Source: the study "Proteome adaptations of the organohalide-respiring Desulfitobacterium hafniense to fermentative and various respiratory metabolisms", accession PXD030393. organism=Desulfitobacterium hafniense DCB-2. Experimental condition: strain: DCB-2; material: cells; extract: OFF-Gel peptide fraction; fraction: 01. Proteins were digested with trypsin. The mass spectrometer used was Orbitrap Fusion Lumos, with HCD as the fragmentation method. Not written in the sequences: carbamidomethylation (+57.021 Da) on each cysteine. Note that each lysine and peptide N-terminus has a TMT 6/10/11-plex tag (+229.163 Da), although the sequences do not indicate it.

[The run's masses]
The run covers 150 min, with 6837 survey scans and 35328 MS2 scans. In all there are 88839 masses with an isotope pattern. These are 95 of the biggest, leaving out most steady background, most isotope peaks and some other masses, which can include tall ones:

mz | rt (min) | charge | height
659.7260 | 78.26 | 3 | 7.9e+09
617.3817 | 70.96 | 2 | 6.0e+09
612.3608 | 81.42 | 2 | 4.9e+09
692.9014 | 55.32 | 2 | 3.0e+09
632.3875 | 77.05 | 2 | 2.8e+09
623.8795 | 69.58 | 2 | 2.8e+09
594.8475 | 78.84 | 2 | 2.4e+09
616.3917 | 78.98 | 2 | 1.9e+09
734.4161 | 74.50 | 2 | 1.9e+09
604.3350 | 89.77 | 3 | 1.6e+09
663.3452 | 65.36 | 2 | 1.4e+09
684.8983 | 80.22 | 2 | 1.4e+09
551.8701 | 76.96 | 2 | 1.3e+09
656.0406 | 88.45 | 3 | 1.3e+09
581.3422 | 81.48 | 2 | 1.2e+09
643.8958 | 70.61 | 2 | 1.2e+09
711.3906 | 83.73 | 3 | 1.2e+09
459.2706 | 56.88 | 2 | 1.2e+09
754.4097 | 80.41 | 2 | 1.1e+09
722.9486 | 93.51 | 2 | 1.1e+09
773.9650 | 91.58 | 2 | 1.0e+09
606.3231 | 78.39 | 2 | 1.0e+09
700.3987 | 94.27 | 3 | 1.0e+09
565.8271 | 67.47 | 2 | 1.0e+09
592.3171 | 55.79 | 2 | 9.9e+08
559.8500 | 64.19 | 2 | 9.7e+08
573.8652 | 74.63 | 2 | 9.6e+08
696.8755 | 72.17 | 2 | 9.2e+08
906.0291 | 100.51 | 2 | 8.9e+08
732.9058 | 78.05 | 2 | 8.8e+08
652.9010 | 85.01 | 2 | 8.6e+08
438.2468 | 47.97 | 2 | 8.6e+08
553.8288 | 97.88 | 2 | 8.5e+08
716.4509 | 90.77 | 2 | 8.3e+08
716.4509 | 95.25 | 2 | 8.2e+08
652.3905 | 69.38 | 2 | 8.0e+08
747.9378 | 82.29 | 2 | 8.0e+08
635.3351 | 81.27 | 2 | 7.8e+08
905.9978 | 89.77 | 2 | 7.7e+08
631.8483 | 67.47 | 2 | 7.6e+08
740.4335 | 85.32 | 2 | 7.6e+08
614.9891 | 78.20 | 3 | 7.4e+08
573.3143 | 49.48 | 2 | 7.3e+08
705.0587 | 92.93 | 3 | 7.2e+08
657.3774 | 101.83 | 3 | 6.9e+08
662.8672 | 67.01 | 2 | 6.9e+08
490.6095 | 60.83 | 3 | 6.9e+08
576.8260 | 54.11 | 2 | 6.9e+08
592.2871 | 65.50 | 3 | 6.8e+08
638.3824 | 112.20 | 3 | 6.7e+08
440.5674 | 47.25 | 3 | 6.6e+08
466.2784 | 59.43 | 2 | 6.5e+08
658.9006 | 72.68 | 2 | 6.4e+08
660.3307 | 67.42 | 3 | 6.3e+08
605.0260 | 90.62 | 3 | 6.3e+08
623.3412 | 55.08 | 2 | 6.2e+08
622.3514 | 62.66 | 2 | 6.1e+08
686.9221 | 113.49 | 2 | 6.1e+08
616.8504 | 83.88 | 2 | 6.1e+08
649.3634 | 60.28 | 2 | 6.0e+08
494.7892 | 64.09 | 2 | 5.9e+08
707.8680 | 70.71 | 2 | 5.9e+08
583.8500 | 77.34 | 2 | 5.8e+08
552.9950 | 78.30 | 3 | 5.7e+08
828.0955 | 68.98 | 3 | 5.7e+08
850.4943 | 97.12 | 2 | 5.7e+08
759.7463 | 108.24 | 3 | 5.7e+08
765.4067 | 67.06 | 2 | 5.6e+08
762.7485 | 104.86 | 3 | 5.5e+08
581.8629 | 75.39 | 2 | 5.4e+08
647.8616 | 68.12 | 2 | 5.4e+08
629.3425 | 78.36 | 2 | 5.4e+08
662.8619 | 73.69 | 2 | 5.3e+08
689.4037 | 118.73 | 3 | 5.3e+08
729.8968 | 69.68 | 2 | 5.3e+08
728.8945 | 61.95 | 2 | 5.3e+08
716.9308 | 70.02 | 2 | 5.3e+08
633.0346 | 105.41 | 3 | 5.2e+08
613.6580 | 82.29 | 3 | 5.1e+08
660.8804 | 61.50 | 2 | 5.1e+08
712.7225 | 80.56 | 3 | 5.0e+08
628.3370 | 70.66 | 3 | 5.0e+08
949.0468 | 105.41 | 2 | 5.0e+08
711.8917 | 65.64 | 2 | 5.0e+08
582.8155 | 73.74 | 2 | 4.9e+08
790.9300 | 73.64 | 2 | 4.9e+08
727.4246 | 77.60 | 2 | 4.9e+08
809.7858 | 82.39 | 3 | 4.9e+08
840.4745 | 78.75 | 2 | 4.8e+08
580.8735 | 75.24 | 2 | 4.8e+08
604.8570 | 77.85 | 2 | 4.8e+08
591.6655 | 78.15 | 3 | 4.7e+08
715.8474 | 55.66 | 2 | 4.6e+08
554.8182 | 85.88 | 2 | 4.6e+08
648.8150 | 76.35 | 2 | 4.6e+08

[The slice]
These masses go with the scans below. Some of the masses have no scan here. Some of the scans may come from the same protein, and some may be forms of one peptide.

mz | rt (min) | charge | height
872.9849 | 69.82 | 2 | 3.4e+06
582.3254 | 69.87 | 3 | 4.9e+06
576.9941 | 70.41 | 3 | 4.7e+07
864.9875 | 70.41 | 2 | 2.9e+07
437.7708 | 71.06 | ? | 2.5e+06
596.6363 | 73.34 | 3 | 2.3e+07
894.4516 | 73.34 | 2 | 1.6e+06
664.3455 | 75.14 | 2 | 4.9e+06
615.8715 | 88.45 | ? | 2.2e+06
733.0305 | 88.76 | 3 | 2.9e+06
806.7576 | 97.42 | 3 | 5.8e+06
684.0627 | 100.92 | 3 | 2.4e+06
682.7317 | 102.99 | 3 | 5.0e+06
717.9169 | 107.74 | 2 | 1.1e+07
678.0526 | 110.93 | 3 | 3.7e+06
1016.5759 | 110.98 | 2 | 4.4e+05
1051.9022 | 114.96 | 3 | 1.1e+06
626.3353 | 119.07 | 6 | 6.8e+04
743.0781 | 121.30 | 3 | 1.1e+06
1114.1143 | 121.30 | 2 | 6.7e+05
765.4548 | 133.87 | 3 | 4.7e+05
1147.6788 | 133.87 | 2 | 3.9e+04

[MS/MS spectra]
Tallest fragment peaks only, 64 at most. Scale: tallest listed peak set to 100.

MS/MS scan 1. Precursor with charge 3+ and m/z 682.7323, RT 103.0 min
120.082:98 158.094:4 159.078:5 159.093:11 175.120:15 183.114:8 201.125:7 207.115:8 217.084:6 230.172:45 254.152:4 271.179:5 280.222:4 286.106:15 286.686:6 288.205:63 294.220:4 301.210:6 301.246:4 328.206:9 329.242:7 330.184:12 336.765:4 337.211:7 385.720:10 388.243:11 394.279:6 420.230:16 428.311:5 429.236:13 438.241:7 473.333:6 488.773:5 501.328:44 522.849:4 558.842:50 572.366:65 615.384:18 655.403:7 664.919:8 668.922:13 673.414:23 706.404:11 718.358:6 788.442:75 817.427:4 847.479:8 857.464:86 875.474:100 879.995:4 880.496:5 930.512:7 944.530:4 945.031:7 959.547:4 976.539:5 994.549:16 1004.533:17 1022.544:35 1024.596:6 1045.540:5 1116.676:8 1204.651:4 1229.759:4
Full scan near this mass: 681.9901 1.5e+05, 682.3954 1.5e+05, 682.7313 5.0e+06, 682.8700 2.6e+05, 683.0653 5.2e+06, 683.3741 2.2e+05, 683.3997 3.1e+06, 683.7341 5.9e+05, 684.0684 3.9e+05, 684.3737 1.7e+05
Matches:
1. KLSVDDLVWEDIR: 99%
From: Putative formate dehydrogenase formation protein FdhE (Dhaf_4268, B8FUK3)
Ion assignments: 158.094: y1-NH3; 159.093: imm. W; 175.120: y1; 230.172: whole tag; 271.179: y2-NH3; 288.205: y2; 294.220: b1++; 394.279: b3++; 501.328: b5++; 558.842: b6++; 615.384: b7++; 664.919: b8++; 718.358: y5; 817.427: y6; 879.995: b11++; 880.496: b11++ 13C; 930.512: y7; 1045.540: y8; 1116.676: b6; 1229.759: b7

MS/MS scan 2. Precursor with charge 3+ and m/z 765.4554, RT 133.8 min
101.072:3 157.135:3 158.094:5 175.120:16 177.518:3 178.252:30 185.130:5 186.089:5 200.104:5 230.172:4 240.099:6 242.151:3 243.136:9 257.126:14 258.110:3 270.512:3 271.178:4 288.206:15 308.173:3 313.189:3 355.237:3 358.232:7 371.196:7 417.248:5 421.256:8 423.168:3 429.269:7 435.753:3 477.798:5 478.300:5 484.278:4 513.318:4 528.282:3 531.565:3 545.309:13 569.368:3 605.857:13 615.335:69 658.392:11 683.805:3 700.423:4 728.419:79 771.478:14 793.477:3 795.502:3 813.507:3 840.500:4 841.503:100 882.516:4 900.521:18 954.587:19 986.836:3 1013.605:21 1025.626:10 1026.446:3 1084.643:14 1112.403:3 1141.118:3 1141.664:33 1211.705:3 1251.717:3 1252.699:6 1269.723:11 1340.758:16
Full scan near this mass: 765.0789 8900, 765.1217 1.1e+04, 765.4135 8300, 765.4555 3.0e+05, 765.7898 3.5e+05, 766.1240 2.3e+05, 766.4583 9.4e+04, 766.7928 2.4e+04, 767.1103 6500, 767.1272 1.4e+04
Matches:
1. QAADLLIAQGALEILQEIR: 99%
From: Porphobilinogen deaminase (hemC, B8G2M2)
Ion assignments: 101.072: imm. Q; 157.135: int. IA-CO; 158.094: y1-NH3; 175.120: y1; 185.130: int. IA; 186.089: int. QG; 200.104: int. AQ; 230.172: whole tag; 240.099: int. QE-H2O; 242.151: int. LQ; 243.136: int. LE; 257.126: int. AQG; 258.110: int. QE; 271.178: y2-NH3; 288.206: y2; 313.189: int. IAQ; 355.237: int. ILQ; 358.232: b1; 371.196: int. LQE; 417.248: y3; 429.269: b2; 484.278: int. EILQ; 528.282: y4-NH3; 545.309: y4; 615.335: b4; 658.392: y5; 700.423: a5; 728.419: b5; 771.478: y6; 813.507: a6; 841.503: b6; 882.516: y7-H2O; 900.521: y7; 954.587: b7; 1013.605: y8; 1025.626: b8; 1084.643: y9; 1141.664: y10; 1251.717: y11-H2O; 1252.699: y11-NH3; 1269.723: y11; 1340.758: y12

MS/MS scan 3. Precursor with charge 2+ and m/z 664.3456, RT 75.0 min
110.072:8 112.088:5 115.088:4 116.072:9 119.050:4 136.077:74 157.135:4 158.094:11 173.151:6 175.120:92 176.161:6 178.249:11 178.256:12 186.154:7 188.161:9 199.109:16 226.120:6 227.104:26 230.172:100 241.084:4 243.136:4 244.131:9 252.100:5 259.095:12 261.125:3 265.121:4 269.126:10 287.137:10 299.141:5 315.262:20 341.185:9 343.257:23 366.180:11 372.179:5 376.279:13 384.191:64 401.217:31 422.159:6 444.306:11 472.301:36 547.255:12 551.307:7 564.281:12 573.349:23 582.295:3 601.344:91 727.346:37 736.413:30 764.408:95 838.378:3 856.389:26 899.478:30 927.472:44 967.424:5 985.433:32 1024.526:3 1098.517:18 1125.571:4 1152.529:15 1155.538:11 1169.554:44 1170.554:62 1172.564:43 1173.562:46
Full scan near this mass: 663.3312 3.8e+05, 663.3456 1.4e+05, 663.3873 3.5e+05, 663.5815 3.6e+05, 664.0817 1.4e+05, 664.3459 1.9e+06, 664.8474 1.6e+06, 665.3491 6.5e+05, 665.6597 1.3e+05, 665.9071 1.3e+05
Matches:
1. LEEYYPER: 99%
From: Porphobilinogen deaminase (hemC, B8G2M2)
Ion assignments: 112.088: imm. R-NH3; 136.077: imm. Y; 158.094: y1-NH3; 175.120: y1; 199.109: int. PE-CO; 227.104: int. PE; 230.172: whole tag; 241.084: int. EE-H2O; 259.095: int. EE; 261.125: int. YP; 287.137: y2-NH3; 315.262: a1; 343.257: b1; 384.191: y3-NH3; 401.217: y3; 422.159: int. EEY; 444.306: a2; 472.301: b2; 547.255: y4-NH3; 564.281: y4; 573.349: a3; 601.344: b3; 727.346: y5; 736.413: a4; 764.408: b4; 838.378: y6-H2O; 856.389: y6; 899.478: a5; 927.472: b5; 967.424: y7-H2O; 985.433: y7; 1024.526: b6

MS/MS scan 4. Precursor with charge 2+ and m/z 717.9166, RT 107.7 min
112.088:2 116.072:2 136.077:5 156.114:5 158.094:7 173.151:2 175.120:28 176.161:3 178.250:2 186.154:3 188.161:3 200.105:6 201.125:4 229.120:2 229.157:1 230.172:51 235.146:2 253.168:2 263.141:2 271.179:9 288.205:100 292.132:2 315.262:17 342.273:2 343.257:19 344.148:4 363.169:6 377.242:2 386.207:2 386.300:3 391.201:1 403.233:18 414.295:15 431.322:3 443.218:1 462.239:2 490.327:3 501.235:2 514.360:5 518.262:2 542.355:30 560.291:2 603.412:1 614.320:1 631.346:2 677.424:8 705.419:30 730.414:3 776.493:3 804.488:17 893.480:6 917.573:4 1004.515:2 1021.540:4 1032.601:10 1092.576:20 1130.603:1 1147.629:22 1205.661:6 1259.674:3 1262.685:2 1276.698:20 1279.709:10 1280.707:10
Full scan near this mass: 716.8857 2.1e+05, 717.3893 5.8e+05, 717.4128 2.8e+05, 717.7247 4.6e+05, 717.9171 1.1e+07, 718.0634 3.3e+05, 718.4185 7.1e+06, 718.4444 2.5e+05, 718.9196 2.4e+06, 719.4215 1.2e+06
Matches:
1. IAQYVLDDLR: 99%
From: Probable butyrate:acetyl-CoA coenzyme A-transferase (Dhaf_4529, B8FWN2)
Ion assignments: 112.088: imm. R-NH3; 136.077: imm. Y; 158.094: y1-NH3; 175.120: y1; 200.105: int. AQ; 201.125: int. LD-CO; 229.120: int. LD; 230.172: whole tag; 235.146: int. YV-CO; 263.141: int. YV; 271.179: y2-NH3; 288.205: y2; 292.132: int. QY; 315.262: a1; 343.257: b1; 344.148: int. LDD; 363.169: int. AQY; 386.207: y3-NH3; 386.300: a2; 391.201: int. QYV; 403.233: y3; 414.295: b2; 443.218: int. VLDD; 462.239: int. AQYV; 501.235: y4-NH3; 514.360: a3; 518.262: y4; 542.355: b3; 614.320: y5-NH3; 631.346: y5; 677.424: a4; 705.419: b4; 730.414: y6; 776.493: a5; 804.488: b5; 893.480: y7; 917.573: b6; 1004.515: y8-NH3; 1021.540: y8; 1032.601: b7; 1092.576: y9; 1130.603: b8-NH3; 1147.629: b8

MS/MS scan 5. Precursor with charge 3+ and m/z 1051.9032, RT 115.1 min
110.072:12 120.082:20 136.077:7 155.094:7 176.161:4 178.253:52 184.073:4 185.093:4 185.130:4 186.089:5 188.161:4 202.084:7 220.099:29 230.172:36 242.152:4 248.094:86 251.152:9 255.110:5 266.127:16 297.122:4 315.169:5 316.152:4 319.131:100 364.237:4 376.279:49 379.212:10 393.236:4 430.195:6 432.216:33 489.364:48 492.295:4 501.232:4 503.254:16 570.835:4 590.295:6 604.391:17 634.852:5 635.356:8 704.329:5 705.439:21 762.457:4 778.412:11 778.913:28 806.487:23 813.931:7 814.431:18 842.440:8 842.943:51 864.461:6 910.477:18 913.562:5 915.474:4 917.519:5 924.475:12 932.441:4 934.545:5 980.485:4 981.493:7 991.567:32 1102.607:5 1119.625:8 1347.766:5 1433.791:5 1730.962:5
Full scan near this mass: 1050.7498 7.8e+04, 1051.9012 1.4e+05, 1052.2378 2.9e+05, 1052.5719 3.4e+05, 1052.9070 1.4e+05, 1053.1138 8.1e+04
Matches: none found

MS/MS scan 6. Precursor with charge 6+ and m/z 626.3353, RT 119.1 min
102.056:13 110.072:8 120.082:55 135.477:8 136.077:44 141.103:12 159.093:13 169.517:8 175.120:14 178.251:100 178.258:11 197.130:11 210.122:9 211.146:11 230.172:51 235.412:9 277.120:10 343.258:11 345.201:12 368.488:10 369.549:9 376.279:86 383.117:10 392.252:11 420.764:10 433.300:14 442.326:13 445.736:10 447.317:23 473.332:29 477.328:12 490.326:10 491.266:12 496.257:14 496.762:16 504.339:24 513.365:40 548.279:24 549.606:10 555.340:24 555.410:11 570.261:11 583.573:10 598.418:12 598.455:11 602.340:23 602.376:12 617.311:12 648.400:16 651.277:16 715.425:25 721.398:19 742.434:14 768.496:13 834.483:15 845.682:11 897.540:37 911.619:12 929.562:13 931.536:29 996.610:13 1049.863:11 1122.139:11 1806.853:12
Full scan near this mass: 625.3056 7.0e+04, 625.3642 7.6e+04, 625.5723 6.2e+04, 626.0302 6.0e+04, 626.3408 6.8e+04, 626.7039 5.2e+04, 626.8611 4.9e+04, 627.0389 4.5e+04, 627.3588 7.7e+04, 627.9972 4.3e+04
Matches: unassigned

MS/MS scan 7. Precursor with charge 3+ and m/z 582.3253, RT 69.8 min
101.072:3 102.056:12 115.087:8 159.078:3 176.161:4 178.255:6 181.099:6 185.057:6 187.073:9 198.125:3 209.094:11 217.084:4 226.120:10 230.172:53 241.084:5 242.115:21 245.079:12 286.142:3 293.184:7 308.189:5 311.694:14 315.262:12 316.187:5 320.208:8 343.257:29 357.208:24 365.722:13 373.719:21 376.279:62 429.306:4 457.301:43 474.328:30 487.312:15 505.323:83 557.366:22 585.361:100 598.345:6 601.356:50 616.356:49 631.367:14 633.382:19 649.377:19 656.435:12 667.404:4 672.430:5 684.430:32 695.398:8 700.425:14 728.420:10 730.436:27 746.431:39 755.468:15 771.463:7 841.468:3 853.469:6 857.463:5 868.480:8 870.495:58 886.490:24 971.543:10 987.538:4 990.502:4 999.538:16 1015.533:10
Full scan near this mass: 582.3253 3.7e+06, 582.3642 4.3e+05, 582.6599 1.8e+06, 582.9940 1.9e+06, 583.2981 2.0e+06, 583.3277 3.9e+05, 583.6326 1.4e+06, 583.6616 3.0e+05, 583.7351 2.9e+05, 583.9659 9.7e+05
Matches:
1. LNQVADEP(ox)QEK: 75%
From: Putative formate dehydrogenase formation protein FdhE (Dhaf_4268, B8FUK3), if the peptide is right
Ion assignments: 101.072: imm. Q; 102.056: imm. E; 159.078: int. AD-CO; 187.073: int. AD; 217.084: int. DE-CO; 230.172: whole tag; 242.115: int. P(ox)Q; 245.079: int. DE; 286.142: int. VAD; 308.189: y3-H2O++; 315.262: a1; 343.257: b1; 373.719: y4++; 376.279: y1; 429.306: a2; 457.301: b2; 487.312: y2-H2O; 505.323: y2; 557.366: a3; 585.361: b3; 616.356: y3-NH3; 633.382: y3; 656.435: a4; 667.404: b4-NH3; 684.430: b4; 728.420: y4-H2O; 746.431: y4; 755.468: b5; 853.469: b6-NH3; 857.463: y5-H2O; 870.495: b6; 971.543: a7; 990.502: y6; 999.538: b7

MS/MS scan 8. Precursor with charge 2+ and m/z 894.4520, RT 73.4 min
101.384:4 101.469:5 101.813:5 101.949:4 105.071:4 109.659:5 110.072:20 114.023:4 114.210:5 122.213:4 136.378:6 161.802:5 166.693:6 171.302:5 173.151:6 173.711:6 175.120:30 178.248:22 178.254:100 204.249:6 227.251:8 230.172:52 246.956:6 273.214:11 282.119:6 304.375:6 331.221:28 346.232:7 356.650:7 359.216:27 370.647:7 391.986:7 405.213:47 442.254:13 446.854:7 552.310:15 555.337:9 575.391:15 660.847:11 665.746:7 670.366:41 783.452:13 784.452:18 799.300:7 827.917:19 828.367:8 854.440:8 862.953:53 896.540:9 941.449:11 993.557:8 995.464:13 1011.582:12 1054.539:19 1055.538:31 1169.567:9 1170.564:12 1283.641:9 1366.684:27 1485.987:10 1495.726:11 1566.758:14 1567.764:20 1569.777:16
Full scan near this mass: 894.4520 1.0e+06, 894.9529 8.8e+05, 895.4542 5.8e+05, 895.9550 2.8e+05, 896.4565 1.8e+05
Matches:
1. EM(ox)LDLLNHGDTER: 99%
From: Porphobilinogen deaminase (hemC, B8G2M2)
Ion assignments: 110.072: imm. H; 175.120: y1; 230.172: whole tag; 331.221: a1; 359.216: b1; 405.213: y3; 442.254: b2-CH4SO; 555.337: b3-CH4SO; 670.366: b4-CH4SO; 783.452: b5-CH4SO; 828.367: y7; 896.540: b6-CH4SO; 941.449: y8; 1054.539: y9; 1169.567: y10; 1170.564: y10 13C

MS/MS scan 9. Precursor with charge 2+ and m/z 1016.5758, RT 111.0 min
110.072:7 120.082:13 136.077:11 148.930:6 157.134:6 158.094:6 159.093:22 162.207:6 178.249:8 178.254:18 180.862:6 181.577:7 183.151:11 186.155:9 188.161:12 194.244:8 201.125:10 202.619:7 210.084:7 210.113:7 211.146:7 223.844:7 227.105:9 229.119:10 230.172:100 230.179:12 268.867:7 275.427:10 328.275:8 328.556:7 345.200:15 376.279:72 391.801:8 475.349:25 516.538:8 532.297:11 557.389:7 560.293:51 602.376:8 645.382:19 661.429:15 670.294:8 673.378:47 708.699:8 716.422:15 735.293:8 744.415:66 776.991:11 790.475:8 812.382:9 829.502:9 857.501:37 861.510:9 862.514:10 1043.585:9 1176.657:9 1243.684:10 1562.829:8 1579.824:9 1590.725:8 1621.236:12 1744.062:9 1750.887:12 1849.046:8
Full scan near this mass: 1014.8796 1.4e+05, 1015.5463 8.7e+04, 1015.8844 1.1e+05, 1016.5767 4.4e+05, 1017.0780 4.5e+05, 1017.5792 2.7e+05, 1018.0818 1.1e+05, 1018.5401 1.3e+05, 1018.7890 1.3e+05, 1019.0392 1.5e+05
Matches:
1. DSQLALWQAEWVK: 99%
From: Porphobilinogen deaminase (hemC, B8G2M2)
Ion assignments: 159.093: imm. W; 230.172: whole tag; 345.200: b1; 376.279: y1; 475.349: y2; 532.297: a3; 560.293: b3; 645.382: a4; 661.429: y3; 673.378: b4; 716.422: a5; 744.415: b5; 790.475: y4; 829.502: a6; 857.501: b6; 861.510: y5; 1043.585: b7

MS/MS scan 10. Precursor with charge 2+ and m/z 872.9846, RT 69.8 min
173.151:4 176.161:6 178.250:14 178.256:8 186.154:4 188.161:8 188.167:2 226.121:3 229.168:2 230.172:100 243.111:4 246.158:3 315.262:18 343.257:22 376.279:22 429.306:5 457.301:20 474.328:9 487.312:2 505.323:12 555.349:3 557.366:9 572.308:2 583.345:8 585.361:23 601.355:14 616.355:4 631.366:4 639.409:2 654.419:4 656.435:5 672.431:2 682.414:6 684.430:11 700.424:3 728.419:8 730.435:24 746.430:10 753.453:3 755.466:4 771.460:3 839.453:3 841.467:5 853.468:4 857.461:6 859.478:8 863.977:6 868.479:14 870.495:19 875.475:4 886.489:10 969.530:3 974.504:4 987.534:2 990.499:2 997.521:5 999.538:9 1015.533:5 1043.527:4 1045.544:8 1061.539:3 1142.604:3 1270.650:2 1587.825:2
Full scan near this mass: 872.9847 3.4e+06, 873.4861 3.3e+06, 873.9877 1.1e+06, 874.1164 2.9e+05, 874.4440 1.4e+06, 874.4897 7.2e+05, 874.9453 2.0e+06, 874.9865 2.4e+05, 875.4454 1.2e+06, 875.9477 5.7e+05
Matches:
1. LNQVADEP(ox)QEK: 60%
From: Putative formate dehydrogenase formation protein FdhE (Dhaf_4268, B8FUK3), if the peptide is right
Ion assignments: 230.172: whole tag; 243.111: int. NQ; 315.262: a1; 343.257: b1; 376.279: y1; 429.306: a2; 457.301: b2; 487.312: y2-H2O; 505.323: y2; 557.366: a3; 585.361: b3; 616.355: y3-NH3; 656.435: a4; 684.430: b4; 728.419: y4-H2O; 746.430: y4; 755.466: b5; 853.468: b6-NH3; 857.461: y5-H2O; 863.977: precursor-H2O++; 870.495: b6; 875.475: y5; 990.499: y6; 999.538: b7; 1043.527: y7-H2O; 1061.539: y7; 1142.604: y8-H2O; 1270.650: y9-H2O

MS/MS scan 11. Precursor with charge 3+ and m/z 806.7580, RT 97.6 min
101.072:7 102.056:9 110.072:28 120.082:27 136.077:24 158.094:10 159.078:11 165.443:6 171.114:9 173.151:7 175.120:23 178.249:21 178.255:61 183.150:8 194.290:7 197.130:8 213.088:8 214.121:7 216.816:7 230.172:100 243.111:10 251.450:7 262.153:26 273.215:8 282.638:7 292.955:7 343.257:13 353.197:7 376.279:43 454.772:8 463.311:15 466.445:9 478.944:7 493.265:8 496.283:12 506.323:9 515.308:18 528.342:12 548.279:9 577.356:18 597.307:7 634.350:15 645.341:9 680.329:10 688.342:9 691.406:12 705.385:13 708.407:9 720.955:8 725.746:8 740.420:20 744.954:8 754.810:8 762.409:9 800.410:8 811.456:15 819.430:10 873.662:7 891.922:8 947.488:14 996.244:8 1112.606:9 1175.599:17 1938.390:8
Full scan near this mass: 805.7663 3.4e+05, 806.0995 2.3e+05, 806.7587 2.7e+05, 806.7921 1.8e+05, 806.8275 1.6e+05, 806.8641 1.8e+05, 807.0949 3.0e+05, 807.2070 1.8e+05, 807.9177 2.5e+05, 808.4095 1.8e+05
Matches:
1. M(ox)ISGAGGQLDFVDAAYNSK: 98%
From: Probable butyrate:acetyl-CoA coenzyme A-transferase (Dhaf_4529, B8FWN2)
Ion assignments: 101.072: imm. Q; 120.082: imm. F; 136.077: imm. Y; 230.172: whole tag; 243.111: int. GGQ; 376.279: y1; 463.311: y2; 577.356: y3; 634.350: b4; 705.385: b5; 740.420: y4; 762.409: b6; 811.456: y5; 819.430: b7; 947.488: b8; 1175.599: b10

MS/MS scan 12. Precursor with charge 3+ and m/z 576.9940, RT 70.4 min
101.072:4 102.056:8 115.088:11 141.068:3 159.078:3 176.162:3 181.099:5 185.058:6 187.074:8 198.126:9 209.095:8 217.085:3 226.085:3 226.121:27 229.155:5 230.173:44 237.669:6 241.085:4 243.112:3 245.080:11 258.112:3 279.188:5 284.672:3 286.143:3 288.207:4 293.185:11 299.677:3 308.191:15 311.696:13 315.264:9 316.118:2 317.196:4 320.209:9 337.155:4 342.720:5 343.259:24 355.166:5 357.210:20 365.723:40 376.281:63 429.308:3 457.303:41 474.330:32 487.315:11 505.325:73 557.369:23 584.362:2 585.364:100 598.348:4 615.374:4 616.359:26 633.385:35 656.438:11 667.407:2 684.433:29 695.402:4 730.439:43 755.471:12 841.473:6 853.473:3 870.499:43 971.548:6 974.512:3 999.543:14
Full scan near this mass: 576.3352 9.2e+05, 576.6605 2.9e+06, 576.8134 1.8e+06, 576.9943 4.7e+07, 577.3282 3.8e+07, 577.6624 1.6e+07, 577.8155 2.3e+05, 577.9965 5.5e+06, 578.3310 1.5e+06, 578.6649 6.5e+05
Matches:
1. LNQVADEPQEK: 99%
From: Putative formate dehydrogenase formation protein FdhE (Dhaf_4268, B8FUK3)
Ion assignments: 101.072: imm. Q; 102.056: imm. E; 159.078: int. AD-CO; 187.074: int. AD; 198.126: int. PQ-CO; 217.085: int. DE-CO; 226.121: int. PQ; 230.173: whole tag; 243.112: int. NQ; 245.080: int. DE; 258.112: int. QE; 286.143: int. VAD; 308.191: y3-H2O++; 315.264: a1; 316.118: int. ADE; 317.196: y3++; 337.155: int. EPQ-H2O; 343.259: b1; 355.166: int. EPQ; 357.210: y4-NH3++; 365.723: y4++; 376.281: y1; 429.308: a2; 457.303: b2; 487.315: y2-H2O; 505.325: y2; 557.369: a3; 585.364: b3; 615.374: y3-H2O; 616.359: y3-NH3; 633.385: y3; 656.438: a4; 667.407: b4-NH3; 684.433: b4; 730.439: y4; 755.471: b5; 841.473: y5-H2O; 853.473: b6-NH3; 870.499: b6; 971.548: a7; 974.512: y6; 999.543: b7

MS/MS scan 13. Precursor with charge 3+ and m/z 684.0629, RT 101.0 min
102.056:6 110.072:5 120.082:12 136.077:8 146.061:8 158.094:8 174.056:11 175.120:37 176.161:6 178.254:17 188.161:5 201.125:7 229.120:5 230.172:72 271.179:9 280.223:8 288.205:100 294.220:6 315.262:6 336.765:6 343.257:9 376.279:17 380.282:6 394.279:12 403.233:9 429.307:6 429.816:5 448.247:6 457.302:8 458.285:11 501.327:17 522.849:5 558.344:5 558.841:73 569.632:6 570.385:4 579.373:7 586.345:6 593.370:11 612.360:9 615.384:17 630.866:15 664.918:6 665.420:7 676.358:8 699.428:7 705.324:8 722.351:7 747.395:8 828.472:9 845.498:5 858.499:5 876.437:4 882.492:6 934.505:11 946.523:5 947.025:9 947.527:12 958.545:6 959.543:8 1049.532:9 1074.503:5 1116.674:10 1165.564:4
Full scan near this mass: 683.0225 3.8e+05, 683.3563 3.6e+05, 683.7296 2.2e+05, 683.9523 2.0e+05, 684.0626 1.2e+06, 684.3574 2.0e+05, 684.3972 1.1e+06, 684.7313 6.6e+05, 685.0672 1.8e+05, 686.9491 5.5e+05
Relative to scan 1, this peptide measures about 3.99 Da heavier. Recurring here: that scan's b3++, b5++, b6, b6++, b7++, b8++, y1 and y2. Shifted by that mass: that scan's y5 to 722.351, y7 to 934.505, y8 to 1049.532.
Matches:
1. KLSVDDLVW(kyn)EDIR: 90%
From: Putative formate dehydrogenase formation protein FdhE (Dhaf_4268, B8FUK3)
Ion assignments: 102.056: imm. E; 158.094: y1-NH3; 175.120: y1; 201.125: int. LS; 229.120: int. DL; 230.172: whole tag; 271.179: y2-NH3; 288.205: y2; 294.220: b1++; 394.279: b3++; 403.233: y3; 501.327: b5++; 558.841: b6++; 615.384: b7++; 664.918: b8++; 665.420: b8++ 13C; 705.324: y5-NH3; 722.351: y5; 934.505: y7; 1049.532: y8; 1116.674: b6

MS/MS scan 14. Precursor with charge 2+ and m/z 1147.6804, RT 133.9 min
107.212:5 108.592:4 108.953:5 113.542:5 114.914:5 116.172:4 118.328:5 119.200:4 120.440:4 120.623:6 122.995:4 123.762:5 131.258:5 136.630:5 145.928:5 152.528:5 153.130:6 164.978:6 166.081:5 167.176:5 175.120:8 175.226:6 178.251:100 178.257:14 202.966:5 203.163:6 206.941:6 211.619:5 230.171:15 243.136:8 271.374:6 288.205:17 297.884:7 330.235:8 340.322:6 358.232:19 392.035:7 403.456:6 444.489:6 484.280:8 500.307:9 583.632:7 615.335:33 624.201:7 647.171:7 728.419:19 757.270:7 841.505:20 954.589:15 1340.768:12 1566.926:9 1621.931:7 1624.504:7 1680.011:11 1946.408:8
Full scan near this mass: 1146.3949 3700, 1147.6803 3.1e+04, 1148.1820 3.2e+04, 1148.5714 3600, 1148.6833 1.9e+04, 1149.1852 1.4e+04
The same neutral mass as scan 2, in a different charge state and at about the same time. Shared peaks include scan 2's b1, b4, b5, b6, b7, y1, y2 and y12.
Matches:
1. QAADLLIAQGALEILQEIR: 90%
From: Porphobilinogen deaminase (hemC, B8G2M2)
Ion assignments: 175.120: y1; 230.171: whole tag; 288.205: y2; 330.235: a1; 358.232: b1; 484.280: int. EILQ; 500.307: b3; 615.335: b4; 728.419: b5; 841.505: b6; 954.589: b7; 1340.768: y12; 1566.926: y14; 1680.011: y15

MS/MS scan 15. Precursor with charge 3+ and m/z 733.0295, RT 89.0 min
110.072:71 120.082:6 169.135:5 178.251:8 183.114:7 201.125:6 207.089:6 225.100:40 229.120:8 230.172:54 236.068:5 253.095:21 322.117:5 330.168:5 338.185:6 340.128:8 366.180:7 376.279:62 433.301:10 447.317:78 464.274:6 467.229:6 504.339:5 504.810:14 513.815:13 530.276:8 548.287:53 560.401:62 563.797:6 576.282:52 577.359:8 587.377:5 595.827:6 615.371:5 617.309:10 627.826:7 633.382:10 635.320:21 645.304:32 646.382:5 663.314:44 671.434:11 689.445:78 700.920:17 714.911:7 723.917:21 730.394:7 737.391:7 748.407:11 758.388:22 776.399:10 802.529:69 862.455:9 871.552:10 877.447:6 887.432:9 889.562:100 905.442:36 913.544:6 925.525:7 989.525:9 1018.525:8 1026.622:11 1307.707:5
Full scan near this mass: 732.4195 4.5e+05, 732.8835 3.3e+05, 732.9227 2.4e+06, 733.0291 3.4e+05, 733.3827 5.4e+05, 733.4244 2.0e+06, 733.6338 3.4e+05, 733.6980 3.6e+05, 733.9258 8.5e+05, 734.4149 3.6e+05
Matches:
1. SFICM(ox)ESTFTDAEGK: 80%
From: Probable butyrate:acetyl-CoA coenzyme A-transferase (Dhaf_4529, B8FWN2), if the peptide is right
Ion assignments: 120.082: imm. F; 230.172: whole tag; 376.279: y1; 433.301: y2; 464.274: b2; 577.359: b3; 615.371: y4-H2O; 633.382: y4; 730.394: y5-H2O; 737.391: b4; 748.407: y5

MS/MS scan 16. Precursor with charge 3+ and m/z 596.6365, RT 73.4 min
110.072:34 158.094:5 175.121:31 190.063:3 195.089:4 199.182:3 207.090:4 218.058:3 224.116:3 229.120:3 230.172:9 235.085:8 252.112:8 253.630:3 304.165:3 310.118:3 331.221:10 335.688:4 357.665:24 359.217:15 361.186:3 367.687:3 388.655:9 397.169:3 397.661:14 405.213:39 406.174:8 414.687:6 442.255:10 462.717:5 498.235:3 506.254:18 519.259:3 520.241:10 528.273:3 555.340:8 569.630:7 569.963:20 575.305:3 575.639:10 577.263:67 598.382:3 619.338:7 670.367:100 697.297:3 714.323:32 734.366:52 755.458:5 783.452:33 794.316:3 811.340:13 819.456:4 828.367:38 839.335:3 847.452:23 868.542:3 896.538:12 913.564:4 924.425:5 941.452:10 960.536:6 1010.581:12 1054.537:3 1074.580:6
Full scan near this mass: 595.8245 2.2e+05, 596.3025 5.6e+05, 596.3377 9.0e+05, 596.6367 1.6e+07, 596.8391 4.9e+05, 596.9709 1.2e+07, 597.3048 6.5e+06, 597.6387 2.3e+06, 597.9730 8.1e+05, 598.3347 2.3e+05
The same neutral mass as scan 8, at another charge and at about the same time. Recurring here: that scan's b1, y1, y3, y7, y8 and y9.
Matches:
1. EM(ox)LDLLNHGDTER: 99%
From: Porphobilinogen deaminase (hemC, B8G2M2)
Ion assignments: 110.072: imm. H; 158.094: y1-NH3; 175.121: y1; 195.089: int. HG; 229.120: int. LD; 230.172: whole tag; 252.112: y4-NH3++; 304.165: y2; 310.118: int. HGD; 331.221: a1; 357.665: y6++; 359.217: b1; 405.213: y3; 406.174: y7-NH3++; 414.687: y7++; 442.255: b2-CH4SO; 462.717: y8-NH3++; 506.254: b2; 519.259: y9-NH3++; 520.241: y4; 555.340: b3-CH4SO; 575.305: precursor-CH4SO+++; 577.263: y5; 619.338: b3; 670.367: b4-CH4SO; 697.297: y6-NH3; 714.323: y6; 734.366: b4; 783.452: b5-CH4SO; 811.340: y7-NH3; 819.456: a5; 828.367: y7; 847.452: b5; 896.538: b6-CH4SO; 924.425: y8-NH3; 941.452: y8; 960.536: b6; 1010.581: b7-CH4SO; 1054.537: y9; 1074.580: b7

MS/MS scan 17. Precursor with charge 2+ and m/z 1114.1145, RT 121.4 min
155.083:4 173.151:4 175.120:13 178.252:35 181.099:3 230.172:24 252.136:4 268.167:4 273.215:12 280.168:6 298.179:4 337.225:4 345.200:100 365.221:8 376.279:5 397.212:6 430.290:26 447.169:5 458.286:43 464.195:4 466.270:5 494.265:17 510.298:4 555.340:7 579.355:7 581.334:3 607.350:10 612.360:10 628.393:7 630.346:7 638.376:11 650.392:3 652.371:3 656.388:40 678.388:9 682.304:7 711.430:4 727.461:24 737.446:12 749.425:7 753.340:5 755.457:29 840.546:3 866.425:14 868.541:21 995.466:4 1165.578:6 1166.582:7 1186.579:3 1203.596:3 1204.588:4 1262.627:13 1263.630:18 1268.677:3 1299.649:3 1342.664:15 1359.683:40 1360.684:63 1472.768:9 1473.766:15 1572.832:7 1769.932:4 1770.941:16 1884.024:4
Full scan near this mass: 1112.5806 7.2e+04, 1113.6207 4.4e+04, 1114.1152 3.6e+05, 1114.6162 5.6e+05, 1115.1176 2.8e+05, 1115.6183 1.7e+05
Matches:
1. DLPTVLPPGLEIAAFCER: 99%
From: Porphobilinogen deaminase (hemC, B8G2M2)
Ion assignments: 155.083: int. PG; 175.120: y1; 230.172: whole tag; 252.136: int. PPG; 268.167: int. PGL; 280.168: int. PTV-H2O; 298.179: int. PTV; 345.200: b1; 365.221: int. LPPG; 397.212: int. PGLE; 430.290: a2; 447.169: y3-NH3; 458.286: b2; 464.195: y3; 494.265: int. PPGLE; 510.298: int. PGLEI; 555.340: b3; 581.334: int. PGLEIA; 607.350: int. PPGLEI; 628.393: a4; 638.376: b4-H2O; 656.388: b4; 682.304: y5; 727.461: a5; 737.446: b5-H2O; 753.340: y6; 755.457: b5; 840.546: a6; 866.425: y7; 868.541: b6; 995.466: y8; 1165.578: y10; 1166.582: y10 13C; 1262.627: y11; 1263.630: y11 13C; 1342.664: y12-NH3; 1359.683: y12; 1360.684: y12 13C; 1472.768: y13; 1473.766: y13 13C; 1769.932: y16

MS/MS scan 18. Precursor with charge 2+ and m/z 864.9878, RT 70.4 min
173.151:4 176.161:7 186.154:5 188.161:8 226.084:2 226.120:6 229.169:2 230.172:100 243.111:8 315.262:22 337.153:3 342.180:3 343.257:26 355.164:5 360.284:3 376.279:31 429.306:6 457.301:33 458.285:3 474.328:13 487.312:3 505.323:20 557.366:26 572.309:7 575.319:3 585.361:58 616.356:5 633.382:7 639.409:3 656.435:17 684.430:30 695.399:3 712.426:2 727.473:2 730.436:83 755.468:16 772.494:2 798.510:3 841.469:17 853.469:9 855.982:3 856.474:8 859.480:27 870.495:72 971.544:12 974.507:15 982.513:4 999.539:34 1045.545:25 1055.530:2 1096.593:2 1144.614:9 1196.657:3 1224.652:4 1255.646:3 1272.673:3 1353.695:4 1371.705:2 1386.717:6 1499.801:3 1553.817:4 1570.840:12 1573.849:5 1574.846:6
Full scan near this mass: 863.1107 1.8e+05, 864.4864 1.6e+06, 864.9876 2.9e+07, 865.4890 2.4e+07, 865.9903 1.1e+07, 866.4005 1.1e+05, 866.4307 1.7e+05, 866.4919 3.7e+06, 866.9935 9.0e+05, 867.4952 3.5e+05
The same neutral mass as scan 12, in a different charge state and at about the same time. The peaks in common include scan 12's b5, b6, b7, y1, y2, y3, y4 and y6.
Matches:
1. LNQVADEPQEK: 99%
From: Putative formate dehydrogenase formation protein FdhE (Dhaf_4268, B8FUK3)
Ion assignments: 226.120: int. PQ; 230.172: whole tag; 243.111: int. NQ; 315.262: a1; 337.153: int. EPQ-H2O; 342.180: int. NQV; 343.257: b1; 355.164: int. EPQ; 376.279: y1; 429.306: a2; 457.301: b2; 487.312: y2-H2O; 505.323: y2; 557.366: a3; 585.361: b3; 616.356: y3-NH3; 633.382: y3; 656.435: a4; 684.430: b4; 712.426: y4-H2O; 727.473: a5; 730.436: y4; 755.468: b5; 841.469: y5-H2O; 853.469: b6-NH3; 855.982: precursor-H2O++; 856.474: precursor-NH3++; 859.480: y5; 870.495: b6; 971.544: a7; 974.507: y6; 982.513: b7-NH3; 999.539: b7; 1045.545: y7; 1096.593: b8; 1144.614: y8; 1196.657: a9; 1224.652: b9; 1255.646: y9-NH3; 1272.673: y9; 1353.695: b10; 1386.717: y10

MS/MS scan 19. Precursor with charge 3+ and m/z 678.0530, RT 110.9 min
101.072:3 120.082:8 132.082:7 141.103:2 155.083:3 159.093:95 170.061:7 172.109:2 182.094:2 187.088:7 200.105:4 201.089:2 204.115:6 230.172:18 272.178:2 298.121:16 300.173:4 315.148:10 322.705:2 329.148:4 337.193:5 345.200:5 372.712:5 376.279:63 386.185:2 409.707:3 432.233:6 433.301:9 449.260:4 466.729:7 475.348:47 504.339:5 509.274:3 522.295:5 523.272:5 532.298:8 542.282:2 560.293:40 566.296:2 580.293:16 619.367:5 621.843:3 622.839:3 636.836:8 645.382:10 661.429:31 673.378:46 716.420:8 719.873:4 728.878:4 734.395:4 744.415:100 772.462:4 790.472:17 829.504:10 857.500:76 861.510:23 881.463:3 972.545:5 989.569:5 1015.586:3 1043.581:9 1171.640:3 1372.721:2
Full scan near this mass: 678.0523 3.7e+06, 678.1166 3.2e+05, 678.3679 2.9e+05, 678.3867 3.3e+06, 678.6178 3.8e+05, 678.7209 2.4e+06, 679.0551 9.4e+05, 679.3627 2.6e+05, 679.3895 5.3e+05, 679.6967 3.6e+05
The same neutral mass as scan 9, in a different charge state and at about the same time. Shared peaks include scan 9's b5, b6, b7, y1, y2, y3, y4 and y5.
Matches:
1. DSQLALWQAEWVK: 99%
From: Porphobilinogen deaminase (hemC, B8G2M2)
Ion assignments: 101.072: imm. Q; 159.093: imm. W; 172.109: int. QA-CO; 200.105: int. QA; 201.089: int. AE; 230.172: whole tag; 272.178: int. LW-CO; 300.173: int. LW; 315.148: int. WQ; 322.705: y3-NH3++; 329.148: int. QAE; 345.200: b1; 376.279: y1; 386.185: int. WQA; 432.233: b2; 475.348: y2; 532.298: a3; 542.282: b3-H2O; 560.293: b3; 645.382: a4; 661.429: y3; 673.378: b4; 716.420: a5; 744.415: b5; 772.462: y4-H2O; 790.472: y4; 829.504: a6; 857.500: b6; 861.510: y5; 972.545: y6-NH3; 989.569: y6; 1015.586: a7; 1043.581: b7; 1171.640: b8

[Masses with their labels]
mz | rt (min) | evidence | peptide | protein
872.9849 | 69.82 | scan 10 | LNQVADEP(ox)QEK (uncertain) | Putative formate dehydrogenase formation protein FdhE (B8FUK3), if the peptide is right
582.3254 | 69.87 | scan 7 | LNQVADEP(ox)QEK (uncertain) | Putative formate dehydrogenase formation protein FdhE (B8FUK3), if the peptide is right
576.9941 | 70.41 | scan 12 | LNQVADEPQEK | Putative formate dehydrogenase formation protein FdhE (B8FUK3)
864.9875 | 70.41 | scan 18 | LNQVADEPQEK | Putative formate dehydrogenase formation protein FdhE (B8FUK3)
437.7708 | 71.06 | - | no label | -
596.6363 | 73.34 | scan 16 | EM(ox)LDLLNHGDTER | hemC
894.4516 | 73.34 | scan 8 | EM(ox)LDLLNHGDTER | hemC
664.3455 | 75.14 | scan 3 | LEEYYPER | hemC
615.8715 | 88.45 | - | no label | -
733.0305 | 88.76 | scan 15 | SFICM(ox)ESTFTDAEGK (uncertain) | Probable butyrate:acetyl-CoA coenzyme A-transferase (B8FWN2), if the peptide is right
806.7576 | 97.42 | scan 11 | M(ox)ISGAGGQLDFVDAAYNSK | Probable butyrate:acetyl-CoA coenzyme A-transferase (B8FWN2)
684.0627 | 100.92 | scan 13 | KLSVDDLVW(kyn)EDIR | Putative formate dehydrogenase formation protein FdhE (B8FUK3)
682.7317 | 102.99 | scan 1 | KLSVDDLVWEDIR | Putative formate dehydrogenase formation protein FdhE (B8FUK3)
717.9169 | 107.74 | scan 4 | IAQYVLDDLR | Probable butyrate:acetyl-CoA coenzyme A-transferase (B8FWN2)
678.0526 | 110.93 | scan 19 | DSQLALWQAEWVK | hemC
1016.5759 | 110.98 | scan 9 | DSQLALWQAEWVK | hemC
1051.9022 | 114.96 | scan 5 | no label | -
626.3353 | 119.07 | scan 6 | no label | -
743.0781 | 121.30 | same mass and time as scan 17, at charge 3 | DLPTVLPPGLEIAAFCER | hemC
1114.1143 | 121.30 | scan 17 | DLPTVLPPGLEIAAFCER | hemC
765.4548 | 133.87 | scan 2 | QAADLLIAQGALEILQEIR | hemC
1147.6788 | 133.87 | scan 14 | QAADLLIAQGALEILQEIR | hemC

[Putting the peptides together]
- Scans 1, 12, 13 and 18: 2 peptides of Putative formate dehydrogenase formation protein FdhE (Dhaf_4268, B8FUK3). These scans cover residues 70-80 and 211-223 of its 242 residues. Scans 7 and 10 may belong here too.
- Scans 2, 3, 8, 9, 14, 16, 17 and 19: 5 peptides of Porphobilinogen deaminase (hemC, B8G2M2). These scans cover residues 10-22, 25-32, 82-99, 212-224 and 285-303 of its 308 residues.
- Scans 4 and 11: 2 peptides of Probable butyrate:acetyl-CoA coenzyme A-transferase (Dhaf_4529, B8FWN2). These scans cover residues 203-212 and 337-355 of its 446 residues. Scan 15 may belong here too.